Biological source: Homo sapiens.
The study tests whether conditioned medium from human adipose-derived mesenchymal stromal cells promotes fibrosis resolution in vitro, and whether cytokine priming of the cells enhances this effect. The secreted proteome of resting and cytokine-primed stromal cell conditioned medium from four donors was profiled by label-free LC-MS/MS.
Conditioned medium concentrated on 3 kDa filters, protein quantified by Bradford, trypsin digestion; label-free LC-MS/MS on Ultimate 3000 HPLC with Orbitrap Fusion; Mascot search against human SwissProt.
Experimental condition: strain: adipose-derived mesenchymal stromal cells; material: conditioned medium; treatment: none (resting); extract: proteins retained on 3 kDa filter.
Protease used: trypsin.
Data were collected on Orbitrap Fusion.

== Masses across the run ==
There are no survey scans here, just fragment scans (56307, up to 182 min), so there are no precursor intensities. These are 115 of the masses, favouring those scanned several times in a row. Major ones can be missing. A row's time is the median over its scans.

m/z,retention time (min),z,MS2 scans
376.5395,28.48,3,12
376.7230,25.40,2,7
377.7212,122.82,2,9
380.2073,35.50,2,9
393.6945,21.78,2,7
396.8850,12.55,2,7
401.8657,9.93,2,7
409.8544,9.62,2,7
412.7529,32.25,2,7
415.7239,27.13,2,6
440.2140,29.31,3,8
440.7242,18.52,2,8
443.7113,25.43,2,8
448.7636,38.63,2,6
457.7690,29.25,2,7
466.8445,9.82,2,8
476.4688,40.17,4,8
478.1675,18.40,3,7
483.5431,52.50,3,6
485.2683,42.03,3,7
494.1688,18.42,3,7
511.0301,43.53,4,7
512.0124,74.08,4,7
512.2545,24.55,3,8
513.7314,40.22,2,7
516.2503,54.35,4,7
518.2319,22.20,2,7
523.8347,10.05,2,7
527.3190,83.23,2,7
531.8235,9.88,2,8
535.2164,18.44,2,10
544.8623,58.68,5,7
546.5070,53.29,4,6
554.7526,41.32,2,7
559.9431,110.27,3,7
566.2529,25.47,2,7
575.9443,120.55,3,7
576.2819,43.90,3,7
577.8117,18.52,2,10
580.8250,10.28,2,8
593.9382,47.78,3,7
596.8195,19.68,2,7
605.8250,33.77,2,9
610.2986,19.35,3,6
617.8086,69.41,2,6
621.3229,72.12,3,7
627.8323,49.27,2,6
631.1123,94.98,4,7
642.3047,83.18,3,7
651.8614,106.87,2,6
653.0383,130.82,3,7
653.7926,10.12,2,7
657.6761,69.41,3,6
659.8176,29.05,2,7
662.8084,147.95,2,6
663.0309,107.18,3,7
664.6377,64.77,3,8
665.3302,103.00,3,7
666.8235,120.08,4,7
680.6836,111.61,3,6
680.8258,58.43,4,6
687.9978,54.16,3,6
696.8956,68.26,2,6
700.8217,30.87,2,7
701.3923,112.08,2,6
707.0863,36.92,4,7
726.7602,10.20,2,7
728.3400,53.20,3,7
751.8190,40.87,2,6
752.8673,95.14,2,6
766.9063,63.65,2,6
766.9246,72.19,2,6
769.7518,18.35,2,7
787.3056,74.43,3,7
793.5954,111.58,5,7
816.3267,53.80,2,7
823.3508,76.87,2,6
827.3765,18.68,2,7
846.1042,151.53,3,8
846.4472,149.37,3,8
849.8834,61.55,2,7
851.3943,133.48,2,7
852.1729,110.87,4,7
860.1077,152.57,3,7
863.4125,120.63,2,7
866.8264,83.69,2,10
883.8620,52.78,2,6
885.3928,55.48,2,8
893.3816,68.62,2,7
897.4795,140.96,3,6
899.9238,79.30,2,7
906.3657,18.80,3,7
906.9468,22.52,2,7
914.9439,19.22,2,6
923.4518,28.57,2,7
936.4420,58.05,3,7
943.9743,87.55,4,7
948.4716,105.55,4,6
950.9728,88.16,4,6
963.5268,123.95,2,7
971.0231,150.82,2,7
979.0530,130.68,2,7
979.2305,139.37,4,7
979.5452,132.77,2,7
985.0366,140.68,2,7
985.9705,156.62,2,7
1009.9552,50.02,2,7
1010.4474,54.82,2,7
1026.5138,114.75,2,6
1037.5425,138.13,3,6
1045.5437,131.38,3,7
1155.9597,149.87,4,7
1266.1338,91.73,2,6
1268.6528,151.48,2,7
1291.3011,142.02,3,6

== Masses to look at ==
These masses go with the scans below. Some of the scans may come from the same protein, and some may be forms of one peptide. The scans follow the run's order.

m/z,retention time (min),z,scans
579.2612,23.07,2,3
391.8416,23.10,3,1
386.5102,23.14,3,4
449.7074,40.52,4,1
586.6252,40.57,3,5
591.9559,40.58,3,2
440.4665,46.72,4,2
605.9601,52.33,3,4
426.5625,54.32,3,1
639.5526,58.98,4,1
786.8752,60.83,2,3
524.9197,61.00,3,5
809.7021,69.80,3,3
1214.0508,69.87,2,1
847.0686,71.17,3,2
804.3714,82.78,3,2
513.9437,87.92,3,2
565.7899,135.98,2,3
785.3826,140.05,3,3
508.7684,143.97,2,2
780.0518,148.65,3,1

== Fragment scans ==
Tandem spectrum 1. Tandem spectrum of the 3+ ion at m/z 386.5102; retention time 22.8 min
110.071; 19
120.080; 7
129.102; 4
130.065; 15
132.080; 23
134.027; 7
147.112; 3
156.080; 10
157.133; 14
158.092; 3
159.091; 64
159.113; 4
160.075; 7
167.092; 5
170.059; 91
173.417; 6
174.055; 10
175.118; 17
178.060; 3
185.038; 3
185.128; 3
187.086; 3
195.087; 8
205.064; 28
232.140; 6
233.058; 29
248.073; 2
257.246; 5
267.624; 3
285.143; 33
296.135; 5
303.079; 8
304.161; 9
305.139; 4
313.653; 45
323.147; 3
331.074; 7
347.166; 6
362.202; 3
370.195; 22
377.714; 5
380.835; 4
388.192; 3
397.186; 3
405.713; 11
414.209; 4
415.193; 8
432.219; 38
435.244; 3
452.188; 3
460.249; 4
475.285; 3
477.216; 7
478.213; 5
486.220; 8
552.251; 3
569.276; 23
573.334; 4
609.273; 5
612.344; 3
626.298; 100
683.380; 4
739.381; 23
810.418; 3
Matched peaks: H immonium = 110.071 | AI-CO internal = 157.133 | y1-NH3 = 158.092 | W immonium = 159.091 | GH-CO internal = 167.092 | y1 = 175.118 | AI internal = 185.128 | GH internal = 195.087 | C(cm)A-CO internal = 205.064 | C(cm)A internal = 233.058 | y4++ = 285.143 | y2 = 304.161 | y5-NH3++ = 305.139 | y5++ = 313.653 | GHQ internal = 323.147 | y6++ = 370.195 | precursor-NH3+++ = 380.835 | y7++ = 405.713 | y3-H2O = 414.209 | y3-NH3 = 415.193 | y3 = 432.219 | GHQE internal = 452.188 | y8-H2O++ = 477.216 | y8++ = 486.220 | y4-NH3 = 552.251 | y4 = 569.276 | y5-NH3 = 609.273 | y5 = 626.298 | y6 = 739.381 | y7 = 810.418
Best candidate: WC(cm)AIGHQER
Match confidence: 0.99
From: Serotransferrin (TF, Q29443, Bos taurus), a common contaminant

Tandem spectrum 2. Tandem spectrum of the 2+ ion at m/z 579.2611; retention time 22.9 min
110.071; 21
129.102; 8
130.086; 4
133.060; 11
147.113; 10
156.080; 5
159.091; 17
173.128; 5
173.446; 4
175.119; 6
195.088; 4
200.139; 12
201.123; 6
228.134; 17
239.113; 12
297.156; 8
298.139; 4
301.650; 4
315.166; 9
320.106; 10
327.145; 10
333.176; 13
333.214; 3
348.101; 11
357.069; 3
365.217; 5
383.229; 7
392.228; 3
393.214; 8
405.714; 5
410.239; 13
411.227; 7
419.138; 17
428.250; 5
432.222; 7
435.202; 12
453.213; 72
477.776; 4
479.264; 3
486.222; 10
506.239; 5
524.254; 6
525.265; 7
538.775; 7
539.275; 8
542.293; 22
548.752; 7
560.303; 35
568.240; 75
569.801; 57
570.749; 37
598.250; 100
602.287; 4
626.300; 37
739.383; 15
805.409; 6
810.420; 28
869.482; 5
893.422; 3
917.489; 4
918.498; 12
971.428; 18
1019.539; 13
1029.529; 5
The same neutral mass as scan 1, at another charge and at about the same time. Shared peaks include that scan's y1, y3, y5, y6, y7, y7++ and y8++.
Matched peaks: H immonium = 110.071 | W immonium = 159.091 | y1 = 175.119 | a2 = 320.106 | b2 = 348.101 | y7++ = 405.714 | b3 = 419.138 | y3 = 432.222 | y8++ = 486.222 | precursor-NH3++ = 570.749 | y5 = 626.300 | y6 = 739.383 | y7 = 810.420 | y8 = 971.428
Best candidate: WC(cm)AIGHQER
Match confidence: 0.99
From: Serotransferrin (TF, Q29443, Bos taurus), a common contaminant

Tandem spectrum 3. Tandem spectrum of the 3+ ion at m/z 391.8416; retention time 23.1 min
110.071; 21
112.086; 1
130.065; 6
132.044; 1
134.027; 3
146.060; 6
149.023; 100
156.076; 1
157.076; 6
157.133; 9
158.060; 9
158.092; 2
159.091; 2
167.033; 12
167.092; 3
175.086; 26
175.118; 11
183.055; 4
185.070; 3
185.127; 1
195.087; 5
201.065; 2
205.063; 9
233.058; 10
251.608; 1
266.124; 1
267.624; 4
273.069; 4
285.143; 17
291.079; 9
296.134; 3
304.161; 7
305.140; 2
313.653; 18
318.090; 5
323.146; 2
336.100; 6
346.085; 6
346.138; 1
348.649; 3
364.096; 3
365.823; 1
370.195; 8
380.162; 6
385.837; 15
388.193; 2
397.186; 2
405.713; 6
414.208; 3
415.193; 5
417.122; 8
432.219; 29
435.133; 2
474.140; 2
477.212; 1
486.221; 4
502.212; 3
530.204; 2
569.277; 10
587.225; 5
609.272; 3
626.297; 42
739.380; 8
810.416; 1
Compared with scan 1, this peptide measures about 15.99 Da heavier. Shared peaks include that scan's y4++, y5, y5++, y6, y6++, y7, y7++ and y8++.
Matched peaks: H immonium = 110.071 | R-NH3 immonium = 112.086 | AI-CO internal = 157.133 | y1-NH3 = 158.092 | W immonium = 159.091 | GH-CO internal = 167.092 | a1 = 175.086 | y1 = 175.118 | AI internal = 185.127 | GH internal = 195.087 | C(cm)A-CO internal = 205.063 | C(cm)A internal = 233.058 | HQ internal = 266.124 | y4++ = 285.143 | y2 = 304.161 | y5-NH3++ = 305.140 | y5++ = 313.653 | GHQ internal = 323.146 | a2 = 336.100 | b2-H2O = 346.085 | b2 = 364.096 | y6++ = 370.195 | precursor-H2O+++ = 385.837 | y7++ = 405.713 | y3-H2O = 414.208 | y3-NH3 = 415.193 | b3-H2O = 417.122 | y3 = 432.219 | b3 = 435.133 | y8-H2O++ = 477.212 | y8++ = 486.221 | b4-H2O = 530.204 | y4 = 569.277 | b5-H2O = 587.225 | y5-NH3 = 609.272 | y5 = 626.297 | y6 = 739.380 | y7 = 810.416
Best candidate: W(ox)C(cm)AIGHQER
Match confidence: 0.90
From: Serotransferrin (TF, Q29443, Bos taurus), a common contaminant

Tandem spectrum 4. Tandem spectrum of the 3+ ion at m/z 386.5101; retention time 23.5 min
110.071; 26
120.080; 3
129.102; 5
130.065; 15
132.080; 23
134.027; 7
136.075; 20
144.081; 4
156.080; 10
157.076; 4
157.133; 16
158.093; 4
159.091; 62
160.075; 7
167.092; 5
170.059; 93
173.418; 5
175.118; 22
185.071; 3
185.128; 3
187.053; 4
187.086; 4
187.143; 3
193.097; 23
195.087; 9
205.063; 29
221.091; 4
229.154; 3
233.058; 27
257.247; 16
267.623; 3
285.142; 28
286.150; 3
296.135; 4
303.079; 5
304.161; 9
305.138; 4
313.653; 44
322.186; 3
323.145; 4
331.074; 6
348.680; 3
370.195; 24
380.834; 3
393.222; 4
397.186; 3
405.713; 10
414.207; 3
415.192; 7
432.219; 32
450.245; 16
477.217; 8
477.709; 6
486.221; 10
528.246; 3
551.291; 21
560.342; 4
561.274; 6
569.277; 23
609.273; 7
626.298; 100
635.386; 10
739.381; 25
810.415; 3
Same precursor as scan 1. Recurring here: that scan's y4++, y5, y5++, y6, y6++, y7, y7++ and y8++.
Matched peaks: H immonium = 110.071 | AI-CO internal = 157.133 | y1-NH3 = 158.093 | W immonium = 159.091 | GH-CO internal = 167.092 | y1 = 175.118 | AI internal = 185.128 | GH internal = 195.087 | C(cm)A-CO internal = 205.063 | C(cm)A internal = 233.058 | y4++ = 285.142 | y2-H2O = 286.150 | y2 = 304.161 | y5-NH3++ = 305.138 | y5++ = 313.653 | GHQ internal = 323.145 | y6++ = 370.195 | precursor-NH3+++ = 380.834 | y7++ = 405.713 | y3-H2O = 414.207 | y3-NH3 = 415.192 | y3 = 432.219 | y8-H2O++ = 477.217 | y8-NH3++ = 477.709 | y8++ = 486.221 | y4 = 569.277 | y5-NH3 = 609.273 | y5 = 626.298 | y6 = 739.381 | y7 = 810.415
Best candidate: WC(cm)AIGHQER
Match confidence: 0.99
From: Serotransferrin (TF, Q29443, Bos taurus), a common contaminant

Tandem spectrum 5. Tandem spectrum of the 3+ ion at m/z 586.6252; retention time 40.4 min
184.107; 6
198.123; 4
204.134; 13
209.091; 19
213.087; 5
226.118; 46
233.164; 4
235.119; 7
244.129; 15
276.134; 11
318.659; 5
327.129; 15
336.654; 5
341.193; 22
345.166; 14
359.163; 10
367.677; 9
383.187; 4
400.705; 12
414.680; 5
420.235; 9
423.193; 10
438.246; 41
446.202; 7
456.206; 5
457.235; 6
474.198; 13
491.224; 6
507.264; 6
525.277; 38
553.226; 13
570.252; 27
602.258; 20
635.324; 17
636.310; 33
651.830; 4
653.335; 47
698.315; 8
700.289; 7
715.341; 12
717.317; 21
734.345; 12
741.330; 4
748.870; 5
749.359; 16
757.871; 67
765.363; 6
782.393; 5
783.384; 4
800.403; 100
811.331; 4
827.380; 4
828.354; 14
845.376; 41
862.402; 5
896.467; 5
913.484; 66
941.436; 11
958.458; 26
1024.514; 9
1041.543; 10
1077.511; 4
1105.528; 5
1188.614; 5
Matched peaks: y2 = 204.134 | PD internal = 213.087 | b2-H2O = 226.118 | PH internal = 235.119 | b2 = 244.129 | FQ internal = 276.134 | y6-NH3++ = 318.659 | PDN internal = 327.129 | y3 = 341.193 | b6++ = 359.163 | y7++ = 400.705 | b7-NH3++ = 414.680 | y4-H2O = 420.235 | b7++ = 423.193 | y4 = 438.246 | b4 = 456.206 | PDNF internal = 474.198 | y5-H2O = 507.264 | y5 = 525.277 | b5-NH3 = 553.226 | b5 = 570.252 | PDNFQ internal = 602.258 | y6-H2O = 635.324 | y6-NH3 = 636.310 | y11++ = 651.830 | y6 = 653.335 | b6-NH3 = 700.289 | PDNFQL internal = 715.341 | b6 = 717.317 | y13-H2O++ = 748.870 | y13-NH3++ = 749.359 | y13++ = 757.871 | y7-H2O = 782.393 | y7-NH3 = 783.384 | y7 = 800.403 | b7-NH3 = 828.354 | b7 = 845.376 | y8-NH3 = 896.467 | y8 = 913.484 | b8-NH3 = 941.436 | b8 = 958.458 | y9-NH3 = 1024.514 | y9 = 1041.543 | b9 = 1105.528 | y10 = 1188.614
Best candidate: DKPDNFQLFQSPHGK
Match confidence: 0.99
From: Serotransferrin (TF, Q29443, Bos taurus), a common contaminant

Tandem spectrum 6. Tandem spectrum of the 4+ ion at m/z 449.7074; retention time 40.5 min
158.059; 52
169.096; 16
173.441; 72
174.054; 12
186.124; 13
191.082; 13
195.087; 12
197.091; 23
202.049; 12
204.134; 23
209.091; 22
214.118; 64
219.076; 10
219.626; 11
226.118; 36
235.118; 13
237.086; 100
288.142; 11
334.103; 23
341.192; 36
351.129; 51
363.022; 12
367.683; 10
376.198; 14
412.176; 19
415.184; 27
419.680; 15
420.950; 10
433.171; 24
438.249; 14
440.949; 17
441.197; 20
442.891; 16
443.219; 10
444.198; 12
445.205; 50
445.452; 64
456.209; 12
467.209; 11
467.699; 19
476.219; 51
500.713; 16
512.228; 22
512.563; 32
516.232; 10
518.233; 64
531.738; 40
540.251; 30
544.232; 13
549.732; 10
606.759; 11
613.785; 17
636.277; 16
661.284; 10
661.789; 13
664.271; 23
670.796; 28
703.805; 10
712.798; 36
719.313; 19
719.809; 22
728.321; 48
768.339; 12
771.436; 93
Matched peaks: -
Best candidate: unknown

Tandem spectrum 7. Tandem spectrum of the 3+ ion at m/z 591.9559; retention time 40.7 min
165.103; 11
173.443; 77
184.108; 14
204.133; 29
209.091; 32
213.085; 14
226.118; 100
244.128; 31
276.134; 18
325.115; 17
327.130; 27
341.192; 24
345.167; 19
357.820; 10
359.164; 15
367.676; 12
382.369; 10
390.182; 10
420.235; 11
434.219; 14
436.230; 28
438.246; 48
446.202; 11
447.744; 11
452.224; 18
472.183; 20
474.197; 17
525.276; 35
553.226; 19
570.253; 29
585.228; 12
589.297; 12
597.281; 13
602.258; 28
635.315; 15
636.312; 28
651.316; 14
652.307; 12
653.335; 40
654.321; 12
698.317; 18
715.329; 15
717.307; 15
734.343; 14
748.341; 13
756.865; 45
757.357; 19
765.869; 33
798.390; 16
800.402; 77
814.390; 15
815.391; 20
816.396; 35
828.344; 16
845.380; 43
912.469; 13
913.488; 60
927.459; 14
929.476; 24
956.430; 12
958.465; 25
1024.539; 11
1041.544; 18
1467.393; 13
Matched peaks: -
Best candidate: no confident match

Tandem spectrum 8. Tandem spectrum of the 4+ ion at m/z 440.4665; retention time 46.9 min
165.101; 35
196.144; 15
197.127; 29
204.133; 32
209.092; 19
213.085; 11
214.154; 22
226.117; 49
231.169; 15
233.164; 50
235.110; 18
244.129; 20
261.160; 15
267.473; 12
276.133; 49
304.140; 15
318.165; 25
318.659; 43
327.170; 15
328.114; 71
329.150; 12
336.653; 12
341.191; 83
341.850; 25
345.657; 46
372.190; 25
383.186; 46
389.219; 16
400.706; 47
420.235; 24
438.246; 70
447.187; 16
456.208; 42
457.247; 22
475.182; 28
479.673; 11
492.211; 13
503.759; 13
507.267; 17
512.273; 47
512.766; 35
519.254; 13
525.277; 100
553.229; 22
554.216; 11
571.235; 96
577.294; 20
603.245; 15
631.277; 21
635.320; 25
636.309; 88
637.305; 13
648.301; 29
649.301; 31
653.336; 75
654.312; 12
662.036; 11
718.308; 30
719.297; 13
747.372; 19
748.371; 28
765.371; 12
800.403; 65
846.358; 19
Compared with scan 5, this peptide measures about 0.98 Da heavier. The peaks in common include scan 5's b4, y2, y3, y4, y5, y6, y7 and y7++. Shifted by that mass: that scan's b5 to 571.235, b6 to 718.308, b7 to 846.358.
Matched peaks: y2 = 204.133 | PD internal = 213.085 | b2-H2O = 226.117 | LF-CO internal = 233.164 | b2 = 244.129 | LF internal = 261.160 | y7+++ = 267.473 | FQ internal = 276.133 | y6-H2O++ = 318.165 | y6-NH3++ = 318.659 | y6++ = 327.170 | PDN(deam) internal = 328.114 | y3 = 341.191 | FQL internal = 389.219 | y7++ = 400.706 | y4-H2O = 420.235 | y4 = 438.246 | b4 = 456.208 | y8++ = 457.247 | PDN(deam)F internal = 475.182 | y5-H2O = 507.267 | y9-H2O++ = 512.273 | y9-NH3++ = 512.766 | y5 = 525.277 | b5-H2O = 553.229 | b5 = 571.235 | y6-H2O = 635.320 | y6-NH3 = 636.309 | y6 = 653.336 | b6 = 718.308 | y7 = 800.403 | b7 = 846.358
Best candidate: DKPDN(deam)FQLFQSPHGK
Match confidence: 0.99
From: Serotransferrin (TF, Q29443, Bos taurus), a common contaminant

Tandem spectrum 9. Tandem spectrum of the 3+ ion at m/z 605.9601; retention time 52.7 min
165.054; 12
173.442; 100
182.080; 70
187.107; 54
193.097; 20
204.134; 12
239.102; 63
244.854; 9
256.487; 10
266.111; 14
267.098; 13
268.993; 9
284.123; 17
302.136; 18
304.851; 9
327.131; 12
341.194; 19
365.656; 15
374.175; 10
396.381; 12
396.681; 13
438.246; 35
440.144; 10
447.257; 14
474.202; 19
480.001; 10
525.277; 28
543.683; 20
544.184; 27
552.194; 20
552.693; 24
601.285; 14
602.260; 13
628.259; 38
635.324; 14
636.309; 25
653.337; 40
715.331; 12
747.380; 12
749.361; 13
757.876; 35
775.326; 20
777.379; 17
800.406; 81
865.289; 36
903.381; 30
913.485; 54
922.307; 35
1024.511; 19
Against scan 5, this peptide measures about 58.00 Da heavier. Shared peaks include that scan's y2, y3, y4, y5, y6, y7, y8 and y13++. Shifted by that mass: that scan's b2 to 302.136, b5 to 628.259, b6 to 775.326, b7 to 903.381.
Matched peaks: y2-NH3 = 187.107 | y2 = 204.134 | b2-H2O = 284.123 | b2 = 302.136 | PDN internal = 327.131 | y3 = 341.194 | y4 = 438.246 | PDNF internal = 474.202 | y5 = 525.277 | PDNFQ internal = 602.260 | b5 = 628.259 | y6-H2O = 635.324 | y6-NH3 = 636.309 | y6 = 653.337 | y13-NH3++ = 749.361 | y13++ = 757.876 | b6 = 775.326 | y7 = 800.406 | b7 = 903.381 | y8 = 913.485 | y9-NH3 = 1024.511
Best candidate: DK(cm)PDNFQLFQSPHGK
Match confidence: 0.75
From: Serotransferrin (TF, Q29443, Bos taurus), a common contaminant, if the peptide is right

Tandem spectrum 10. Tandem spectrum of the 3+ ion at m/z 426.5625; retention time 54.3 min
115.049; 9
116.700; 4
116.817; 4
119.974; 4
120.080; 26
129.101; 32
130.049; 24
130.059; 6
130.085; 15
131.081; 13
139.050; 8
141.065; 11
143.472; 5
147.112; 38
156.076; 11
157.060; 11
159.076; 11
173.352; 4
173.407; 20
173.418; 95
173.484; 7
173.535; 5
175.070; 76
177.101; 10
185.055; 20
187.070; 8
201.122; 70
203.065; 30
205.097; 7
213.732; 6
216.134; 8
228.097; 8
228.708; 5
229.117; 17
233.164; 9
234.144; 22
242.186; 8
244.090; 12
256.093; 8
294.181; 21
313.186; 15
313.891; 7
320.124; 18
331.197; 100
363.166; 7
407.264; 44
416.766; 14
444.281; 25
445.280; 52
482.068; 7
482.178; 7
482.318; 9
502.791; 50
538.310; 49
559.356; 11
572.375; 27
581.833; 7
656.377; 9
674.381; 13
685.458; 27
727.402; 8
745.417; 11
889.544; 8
Matched peaks: F immonium = 120.080 | y1-H2O = 129.101 | y1-NH3 = 130.085 | SA-CO internal = 131.081 | SA-H2O internal = 141.065 | y1 = 147.112 | SA internal = 159.076 | a2 = 175.070 | GF-CO internal = 177.101 | b2-H2O = 185.055 | AD internal = 187.070 | b2 = 203.065 | GF internal = 205.097 | y2-H2O = 216.134 | y2 = 234.144 | LK internal = 242.186 | ADG internal = 244.090 | b3-H2O = 256.093 | y3-H2O = 313.186 | DGF internal = 320.124 | y3 = 331.197 | y7++ = 416.766 | y4 = 444.281 | y8++ = 445.280 | y9++ = 502.791 | y10++ = 538.310 | y5 = 572.375 | y11++ = 581.833 | y6 = 685.458 | y8 = 889.544
Best candidate: DSADGFLKIPSK
Match confidence: 0.99
From: Serotransferrin (TF, Q29443, Bos taurus), a common contaminant

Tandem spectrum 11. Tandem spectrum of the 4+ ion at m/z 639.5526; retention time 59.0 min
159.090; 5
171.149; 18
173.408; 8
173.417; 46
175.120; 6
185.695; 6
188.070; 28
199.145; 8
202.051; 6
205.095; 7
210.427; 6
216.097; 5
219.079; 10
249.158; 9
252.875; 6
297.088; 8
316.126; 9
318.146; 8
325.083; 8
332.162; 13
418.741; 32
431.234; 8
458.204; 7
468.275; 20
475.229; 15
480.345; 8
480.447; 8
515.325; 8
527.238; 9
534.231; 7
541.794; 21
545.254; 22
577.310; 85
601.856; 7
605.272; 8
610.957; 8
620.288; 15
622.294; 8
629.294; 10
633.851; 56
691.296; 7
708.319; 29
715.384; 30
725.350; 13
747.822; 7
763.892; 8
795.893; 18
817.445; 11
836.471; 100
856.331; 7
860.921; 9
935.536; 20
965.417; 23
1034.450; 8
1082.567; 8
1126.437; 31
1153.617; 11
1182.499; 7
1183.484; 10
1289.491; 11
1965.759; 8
Matched peaks: VV-CO internal = 171.149 | y1 = 175.120 | VV internal = 199.145 | AM(ox) internal = 219.079 | C(cm)Y-CO internal = 297.088 | AM(ox)V internal = 318.146 | C(cm)Y internal = 325.083 | LAM(ox) internal = 332.162 | y8++ = 418.741 | LAM(ox)V internal = 431.234 | y9++ = 468.275 | y5 = 515.325 | b5-H2O = 527.238 | y10++ = 541.794 | b5 = 545.254 | y11++ = 577.310 | y12-CH4SO++ = 601.856 | y12++ = 633.851 | b6-NH3 = 691.296 | b6 = 708.319 | y13++ = 715.384 | y14-CH4SO++ = 763.892 | y14++ = 795.893 | y8 = 836.471 | y9 = 935.536 | b8 = 965.417 | y10 = 1082.567 | b9 = 1126.437 | y11 = 1153.617 | b10 = 1289.491
Best candidate: KSVDDYQEC(cm)YLAM(ox)VPSHAVVAR
Match confidence: 0.99
From: Serotransferrin (TF, Q29443, Bos taurus), a common contaminant

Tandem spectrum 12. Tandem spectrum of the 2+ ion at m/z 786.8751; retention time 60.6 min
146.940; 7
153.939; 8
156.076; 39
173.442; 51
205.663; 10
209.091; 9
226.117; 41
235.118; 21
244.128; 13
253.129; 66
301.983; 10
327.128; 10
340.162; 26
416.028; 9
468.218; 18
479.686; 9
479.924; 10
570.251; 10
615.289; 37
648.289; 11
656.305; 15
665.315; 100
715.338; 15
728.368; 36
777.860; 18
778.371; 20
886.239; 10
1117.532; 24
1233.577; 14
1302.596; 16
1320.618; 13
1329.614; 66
Relative to scan 5, this peptide measures about 185.12 Da lighter. Shared peaks include that scan's b2 and b5. Shifted by that mass: scan 5's y3 to 156.076 (y1 here), y4 to 253.129 (y2 here), y5 to 340.162 (y3 here), y6 to 468.218 (y4 here), y7 to 615.289 (y5 here).
Matched peaks: y1 = 156.076 | b2-H2O = 226.117 | y2-H2O = 235.118 | b2 = 244.128 | y2 = 253.129 | PDN internal = 327.128 | y3 = 340.162 | y4 = 468.218 | b5 = 570.251 | y5 = 615.289 | y11-H2O++ = 656.305 | y11++ = 665.315 | PDNFQL internal = 715.338 | y6 = 728.368 | precursor-H2O++ = 777.860 | precursor-NH3++ = 778.371 | y9 = 1117.532 | b10 = 1233.577 | b11-H2O = 1302.596 | b11 = 1320.618 | y11 = 1329.614
Best candidate: DKPDNFQLFQSPH
Match confidence: 0.99
From: Serotransferrin (TF, Q29443, Bos taurus), a common contaminant

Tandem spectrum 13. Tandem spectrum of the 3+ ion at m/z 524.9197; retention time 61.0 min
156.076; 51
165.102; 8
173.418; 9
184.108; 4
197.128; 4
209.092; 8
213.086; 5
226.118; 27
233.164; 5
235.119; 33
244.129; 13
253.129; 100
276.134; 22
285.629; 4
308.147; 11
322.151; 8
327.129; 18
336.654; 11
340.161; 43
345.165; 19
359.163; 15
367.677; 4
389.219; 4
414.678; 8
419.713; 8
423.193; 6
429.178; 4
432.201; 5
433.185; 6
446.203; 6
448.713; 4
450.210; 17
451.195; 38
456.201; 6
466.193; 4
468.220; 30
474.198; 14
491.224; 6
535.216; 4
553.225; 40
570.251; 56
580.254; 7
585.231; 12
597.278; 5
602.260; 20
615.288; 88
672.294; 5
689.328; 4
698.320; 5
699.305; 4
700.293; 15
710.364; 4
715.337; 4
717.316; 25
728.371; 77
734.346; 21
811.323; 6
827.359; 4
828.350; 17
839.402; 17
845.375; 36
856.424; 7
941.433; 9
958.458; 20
Same neutral mass as scan 12, in a different charge state and at about the same time. Shared peaks include scan 12's b2, b5, y1, y2, y3, y4, y5 and y6.
Matched peaks: y1 = 156.076 | PD internal = 213.086 | b2-H2O = 226.118 | y2-H2O = 235.119 | b2 = 244.129 | y2 = 253.129 | FQ internal = 276.134 | b5++ = 285.629 | y5++ = 308.147 | y3-H2O = 322.151 | PDN internal = 327.129 | y3 = 340.161 | b6++ = 359.163 | FQL internal = 389.219 | b7-NH3++ = 414.678 | y7-H2O++ = 419.713 | b7++ = 423.193 | y4-H2O = 450.210 | y4-NH3 = 451.195 | y4 = 468.220 | PDNF internal = 474.198 | b5-NH3 = 553.225 | b5 = 570.251 | y5-H2O = 597.278 | PDNFQ internal = 602.260 | y5 = 615.288 | a6 = 689.328 | b6-H2O = 699.305 | b6-NH3 = 700.293 | y6-H2O = 710.364 | PDNFQL internal = 715.337 | b6 = 717.316 | y6 = 728.371 | b7-H2O = 827.359 | b7-NH3 = 828.350 | y7-NH3 = 839.402 | b7 = 845.375 | y7 = 856.424 | b8-NH3 = 941.433 | b8 = 958.458
Best candidate: DKPDNFQLFQSPH
Match confidence: 0.99
From: Serotransferrin (TF, Q29443, Bos taurus), a common contaminant

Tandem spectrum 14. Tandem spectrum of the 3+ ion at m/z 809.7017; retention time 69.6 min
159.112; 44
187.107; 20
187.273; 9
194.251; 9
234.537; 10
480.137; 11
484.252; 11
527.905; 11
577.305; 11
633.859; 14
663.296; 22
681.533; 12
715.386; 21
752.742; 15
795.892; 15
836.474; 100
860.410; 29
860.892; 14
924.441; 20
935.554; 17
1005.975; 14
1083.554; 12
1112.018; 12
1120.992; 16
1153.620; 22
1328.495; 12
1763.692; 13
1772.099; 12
Against scan 11, this peptide measures about 128.10 Da lighter. Shared peaks include that scan's y8, y9, y11, y11++, y12++, y13++ and y14++.
Matched peaks: a2 = 159.112 | b2 = 187.107 | y11++ = 577.305 | y12++ = 633.859 | y13++ = 715.386 | y14++ = 795.892 | y8 = 836.474 | y15++ = 860.410 | y16++ = 924.441 | y9 = 935.554 | y17++ = 1005.975 | y19-H2O++ = 1112.018 | y19++ = 1120.992 | y11 = 1153.620 | b11-NH3 = 1328.495
Best candidate: SVDDYQEC(cm)YLAM(ox)VPSHAVVAR
Match confidence: 0.99
From: Serotransferrin (TF, Q29443, Bos taurus), a common contaminant

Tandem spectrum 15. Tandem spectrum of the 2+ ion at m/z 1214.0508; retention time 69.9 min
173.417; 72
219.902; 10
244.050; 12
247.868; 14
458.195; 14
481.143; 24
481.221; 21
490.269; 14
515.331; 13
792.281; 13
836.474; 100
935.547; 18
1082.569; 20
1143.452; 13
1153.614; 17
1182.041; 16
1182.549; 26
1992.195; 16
Same neutral mass as scan 14, at another charge and at about the same time. The peaks in common include that scan's y8, y9 and y11.
Matched peaks: y5 = 515.331 | y8 = 836.474 | y9 = 935.547 | y10 = 1082.569 | y11 = 1153.614
Best candidate: SVDDYQEC(cm)YLAM(ox)VPSHAVVAR
Match confidence: 0.90
From: Serotransferrin (TF, Q29443, Bos taurus), a common contaminant

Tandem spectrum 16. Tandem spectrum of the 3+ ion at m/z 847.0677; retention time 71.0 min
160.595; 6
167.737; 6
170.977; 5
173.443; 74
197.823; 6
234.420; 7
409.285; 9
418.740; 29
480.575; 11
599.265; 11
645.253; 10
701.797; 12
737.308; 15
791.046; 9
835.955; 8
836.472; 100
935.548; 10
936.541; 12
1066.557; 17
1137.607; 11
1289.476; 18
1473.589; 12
Compared with scan 11, this peptide measures about 16.00 Da lighter. The peaks in common include that scan's b10, y8, y8++ and y9. Moved by the same mass: scan 11's y11 to 1137.607.
Matched peaks: y8++ = 418.740 | b10++ = 645.253 | b11++ = 701.797 | b12++ = 737.308 | y8 = 836.472 | y9 = 935.548 | y11 = 1137.607 | b10 = 1289.476
Best candidate: KSVDDYQEC(cm)YLAMVPSHAVVAR
Match confidence: 0.60
From: Serotransferrin (TF, Q29443, Bos taurus), a common contaminant, if the peptide is right

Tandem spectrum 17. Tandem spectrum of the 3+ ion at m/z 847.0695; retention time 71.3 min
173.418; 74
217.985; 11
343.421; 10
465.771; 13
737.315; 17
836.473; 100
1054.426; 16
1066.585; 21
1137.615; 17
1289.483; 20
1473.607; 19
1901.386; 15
Compared with scan 11, this peptide measures about 15.99 Da lighter. Recurring here: that scan's b10 and y8. Shifted by that mass: that scan's y10 to 1066.585, y11 to 1137.615.
Matched peaks: b12++ = 737.315 | y8 = 836.473 | y10 = 1066.585 | y11 = 1137.615 | b10 = 1289.483 | b12 = 1473.607
Best candidate: KSVDDYQEC(cm)YLAMVPSHAVVAR
Match confidence: 0.60
From: Serotransferrin (TF, Q29443, Bos taurus), a common contaminant, if the peptide is right

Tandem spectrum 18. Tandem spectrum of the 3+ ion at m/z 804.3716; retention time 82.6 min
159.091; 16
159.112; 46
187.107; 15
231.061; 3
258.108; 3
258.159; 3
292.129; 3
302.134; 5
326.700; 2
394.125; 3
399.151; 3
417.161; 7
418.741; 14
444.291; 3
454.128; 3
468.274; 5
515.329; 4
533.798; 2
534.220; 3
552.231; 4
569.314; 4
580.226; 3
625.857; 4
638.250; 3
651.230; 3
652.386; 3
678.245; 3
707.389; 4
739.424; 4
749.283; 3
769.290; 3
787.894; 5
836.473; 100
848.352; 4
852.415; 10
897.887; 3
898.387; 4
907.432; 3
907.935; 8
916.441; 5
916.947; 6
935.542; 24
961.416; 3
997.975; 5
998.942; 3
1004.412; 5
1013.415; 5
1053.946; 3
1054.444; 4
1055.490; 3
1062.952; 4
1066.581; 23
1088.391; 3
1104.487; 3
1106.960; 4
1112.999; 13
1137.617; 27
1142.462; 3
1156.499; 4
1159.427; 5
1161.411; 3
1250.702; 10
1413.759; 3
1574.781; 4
Against scan 14, this peptide measures about 15.99 Da lighter. Shared peaks include that scan's b2, y8 and y9. Shifted by that mass, divided by the ion's charge: that scan's y11 to 1137.617, y11++ to 569.314, y12++ to 625.857, y13++ to 707.389, y14++ to 787.894.
Matched peaks: a2 = 159.112 | b2 = 187.107 | DD internal = 231.061 | QE internal = 258.108 | YQ internal = 292.129 | b3 = 302.134 | y6++ = 326.700 | DDY internal = 394.125 | b4-H2O = 399.151 | b4 = 417.161 | y8++ = 418.741 | y4 = 444.291 | EC(cm)Y internal = 454.128 | y9++ = 468.274 | y5 = 515.329 | y10++ = 533.798 | a5 = 552.231 | y11++ = 569.314 | b5 = 580.226 | y12++ = 625.857 | y6 = 652.386 | y13++ = 707.389 | y7 = 739.424 | y14++ = 787.894 | y8 = 836.473 | y15++ = 852.415 | y16-H2O++ = 907.432 | y16-NH3++ = 907.935 | y16++ = 916.441 | y16++ M+1 = 916.947 | y9 = 935.542 | y17++ = 997.975 | y18++ = 1055.490 | y10 = 1066.581 | y19-NH3++ = 1104.487 | y19++ = 1112.999 | y11 = 1137.617 | b9 = 1161.411 | y12 = 1250.702 | y13 = 1413.759 | y14 = 1574.781
Best candidate: SVDDYQEC(cm)YLAMVPSHAVVAR
Match confidence: 0.99
From: Serotransferrin (TF, Q29443, Bos taurus), a common contaminant

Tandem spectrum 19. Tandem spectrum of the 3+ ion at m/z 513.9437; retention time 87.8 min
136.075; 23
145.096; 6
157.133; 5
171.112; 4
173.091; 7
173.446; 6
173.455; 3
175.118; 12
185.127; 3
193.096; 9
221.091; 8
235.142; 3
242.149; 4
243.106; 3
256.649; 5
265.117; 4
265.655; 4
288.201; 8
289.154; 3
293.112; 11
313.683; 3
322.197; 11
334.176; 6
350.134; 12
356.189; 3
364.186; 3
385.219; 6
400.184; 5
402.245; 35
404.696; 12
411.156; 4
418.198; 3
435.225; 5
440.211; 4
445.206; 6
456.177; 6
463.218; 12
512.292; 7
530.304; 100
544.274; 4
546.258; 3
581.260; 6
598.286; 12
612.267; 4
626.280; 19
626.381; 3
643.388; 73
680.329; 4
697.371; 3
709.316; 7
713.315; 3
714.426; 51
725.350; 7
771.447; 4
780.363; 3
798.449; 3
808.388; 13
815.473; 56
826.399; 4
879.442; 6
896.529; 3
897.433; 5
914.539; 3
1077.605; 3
Matched peaks: Y immonium = 136.075 | TA-CO internal = 145.096 | AL-CO internal = 157.133 | b2 = 171.112 | TA internal = 173.091 | y1 = 175.118 | AL internal = 185.127 | GY-CO internal = 193.096 | GY internal = 221.091 | LQ internal = 242.149 | QN internal = 243.106 | YE-CO internal = 265.117 | y4++ = 265.655 | y2 = 288.201 | YE internal = 293.112 | y5-NH3++ = 313.683 | y5++ = 322.197 | b3 = 334.176 | GYE internal = 350.134 | YVT internal = 364.186 | y3-NH3 = 385.219 | y3 = 402.245 | a4 = 435.225 | b4-H2O = 445.206 | YEY internal = 456.177 | b4 = 463.218 | y4-H2O = 512.292 | y4 = 530.304 | a5 = 598.286 | b5 = 626.280 | y5 = 643.388 | y6 = 714.426 | b6 = 725.350 | y7-NH3 = 798.449 | b7-H2O = 808.388 | y7 = 815.473 | b7 = 826.399 | y8-H2O = 896.529 | b8 = 897.433 | y8 = 914.539 | y9 = 1077.605
Best candidate: LGYEYVTALQNLR
Match confidence: 0.99
From: Serotransferrin (TF, Q29443, Bos taurus), a common contaminant

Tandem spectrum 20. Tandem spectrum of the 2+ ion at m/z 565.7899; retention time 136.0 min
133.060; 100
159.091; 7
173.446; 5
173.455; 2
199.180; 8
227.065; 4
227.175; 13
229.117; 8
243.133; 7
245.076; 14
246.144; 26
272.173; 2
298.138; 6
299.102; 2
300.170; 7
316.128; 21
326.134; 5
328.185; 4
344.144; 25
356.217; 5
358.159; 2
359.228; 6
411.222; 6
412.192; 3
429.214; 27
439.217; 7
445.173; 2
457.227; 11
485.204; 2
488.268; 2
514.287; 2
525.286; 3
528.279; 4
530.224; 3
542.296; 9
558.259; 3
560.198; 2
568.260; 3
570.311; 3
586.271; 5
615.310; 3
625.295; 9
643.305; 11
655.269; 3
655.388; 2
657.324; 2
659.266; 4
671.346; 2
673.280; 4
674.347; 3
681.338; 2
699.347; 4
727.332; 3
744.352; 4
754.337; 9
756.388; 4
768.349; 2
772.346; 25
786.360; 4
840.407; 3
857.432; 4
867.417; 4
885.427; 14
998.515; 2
Matched peaks: y1 = 133.060 | W immonium = 159.091 | LL-CO internal = 199.180 | b2-H2O = 227.065 | LL internal = 227.175 | y2-NH3 = 229.117 | EL internal = 243.133 | b2 = 245.076 | y2 = 246.144 | IW-CO internal = 272.173 | IW internal = 300.170 | WE internal = 316.128 | b3-H2O = 326.134 | DVI internal = 328.185 | b3 = 344.144 | ELL internal = 356.217 | y3 = 359.228 | IWE internal = 429.214 | b4-H2O = 439.217 | b4 = 457.227 | y4 = 488.268 | VIWE internal = 528.279 | IWEL internal = 542.296 | a5 = 615.310 | b5-H2O = 625.295 | b5 = 643.305 | y5-NH3 = 657.324 | y5 = 674.347 | a6 = 744.352 | b6-H2O = 754.337 | b6 = 772.346 | a7 = 857.432 | b7-H2O = 867.417 | b7 = 885.427 | b8 = 998.515
Best candidate: EDVIWELLN
Match confidence: 0.99
From: Serotransferrin (TF, Q29443, Bos taurus), a common contaminant

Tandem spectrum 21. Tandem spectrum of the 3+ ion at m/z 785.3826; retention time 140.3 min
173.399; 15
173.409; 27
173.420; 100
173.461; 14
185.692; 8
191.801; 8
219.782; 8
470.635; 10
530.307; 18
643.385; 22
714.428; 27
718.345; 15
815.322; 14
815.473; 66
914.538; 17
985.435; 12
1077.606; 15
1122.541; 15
Relative to scan 19, the neutral mass is about 814.32 Da heavier. Shared peaks include scan 19's y4, y5, y6, y7, y8 and y9. Shifted by that mass: that scan's b2 to 985.435 (b8 here).
Matched peaks: y4 = 530.307 | y5 = 643.385 | y6 = 714.428 | b6 = 815.322 | y7 = 815.473 | y8 = 914.538 | b8 = 985.435 | y9 = 1077.606
Best candidate: M(ox)DFELYLGYEYVTALQNLR
Match confidence: 0.90
From: Serotransferrin (TF, Q29443, Bos taurus), a common contaminant

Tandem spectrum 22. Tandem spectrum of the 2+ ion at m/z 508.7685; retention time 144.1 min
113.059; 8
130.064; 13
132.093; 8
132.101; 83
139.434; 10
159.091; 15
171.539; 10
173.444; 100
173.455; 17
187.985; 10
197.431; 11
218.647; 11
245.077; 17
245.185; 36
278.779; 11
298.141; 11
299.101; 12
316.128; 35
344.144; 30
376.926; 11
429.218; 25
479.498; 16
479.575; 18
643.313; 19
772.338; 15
Against scan 20, the neutral mass is about 114.04 Da lighter. The peaks in common include that scan's b2, b3, b5 and b6. Shifted by that mass: scan 20's y2 to 132.101 (y1 here), y3 to 245.185 (y2 here).
Matched peaks: y1 = 132.101 | W immonium = 159.091 | b2 = 245.077 | y2 = 245.185 | b3 = 344.144 | b5 = 643.313 | b6 = 772.338
Best candidate: EDVIWELL
Match confidence: 0.98
From: Serotransferrin (TF, Q29443, Bos taurus), a common contaminant

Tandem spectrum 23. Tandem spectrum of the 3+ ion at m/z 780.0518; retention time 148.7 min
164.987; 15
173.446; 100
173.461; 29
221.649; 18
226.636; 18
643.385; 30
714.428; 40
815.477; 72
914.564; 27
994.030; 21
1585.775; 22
Against scan 21, the neutral mass is about 15.99 Da lighter. Shared peaks include scan 21's y5, y6 and y7.
Matched peaks: y5 = 643.385 | y6 = 714.428 | y7 = 815.477
Best candidate: MDFELYLGYEYVTALQNLR
Match confidence: 0.60
From: Serotransferrin (TF, Q29443, Bos taurus), a common contaminant, if the peptide is right

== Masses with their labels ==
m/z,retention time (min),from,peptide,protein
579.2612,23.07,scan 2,WC(cm)AIGHQER,"TF of Bos taurus, a contaminant"
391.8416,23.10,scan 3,W(ox)C(cm)AIGHQER,"TF of Bos taurus, a contaminant"
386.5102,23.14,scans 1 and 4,WC(cm)AIGHQER,"TF of Bos taurus, a contaminant"
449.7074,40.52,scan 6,unknown,-
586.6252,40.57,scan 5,DKPDNFQLFQSPHGK,"TF of Bos taurus, a contaminant"
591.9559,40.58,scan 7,unknown,-
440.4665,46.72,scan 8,DKPDN(deam)FQLFQSPHGK,"TF of Bos taurus, a contaminant"
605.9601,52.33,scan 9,DK(cm)PDNFQLFQSPHGK (uncertain),"TF of Bos taurus, a contaminant, if the peptide is right"
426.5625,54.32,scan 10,DSADGFLKIPSK,"TF of Bos taurus, a contaminant"
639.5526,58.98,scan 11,KSVDDYQEC(cm)YLAM(ox)VPSHAVVAR,"TF of Bos taurus, a contaminant"
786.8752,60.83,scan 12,DKPDNFQLFQSPH,"TF of Bos taurus, a contaminant"
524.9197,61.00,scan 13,DKPDNFQLFQSPH,"TF of Bos taurus, a contaminant"
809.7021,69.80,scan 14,SVDDYQEC(cm)YLAM(ox)VPSHAVVAR,"TF of Bos taurus, a contaminant"
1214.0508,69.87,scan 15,SVDDYQEC(cm)YLAM(ox)VPSHAVVAR,"TF of Bos taurus, a contaminant"
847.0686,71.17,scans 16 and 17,KSVDDYQEC(cm)YLAMVPSHAVVAR (uncertain),"TF of Bos taurus, a contaminant, if the peptide is right"
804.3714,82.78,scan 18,SVDDYQEC(cm)YLAMVPSHAVVAR,"TF of Bos taurus, a contaminant"
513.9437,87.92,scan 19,LGYEYVTALQNLR,"TF of Bos taurus, a contaminant"
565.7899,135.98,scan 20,EDVIWELLN,"TF of Bos taurus, a contaminant"
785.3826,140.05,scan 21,M(ox)DFELYLGYEYVTALQNLR,"TF of Bos taurus, a contaminant"
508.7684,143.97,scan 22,EDVIWELL,"TF of Bos taurus, a contaminant"
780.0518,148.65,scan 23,MDFELYLGYEYVTALQNLR (uncertain),"TF of Bos taurus, a contaminant, if the peptide is right"

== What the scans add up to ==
- Scans 1, 2, 3, 4, 5, 8, 10, 11, 12, 13, 14, 15, 18, 19, 20, 21 and 22: 10 peptides of Serotransferrin (TF, Q29443, Bos taurus), a common contaminant. These scans cover residues 256-277, 283-291, 300-314, 320-350 and 366-374 of its 704 residues. Scans 9, 16, 17 and 23 may belong here too.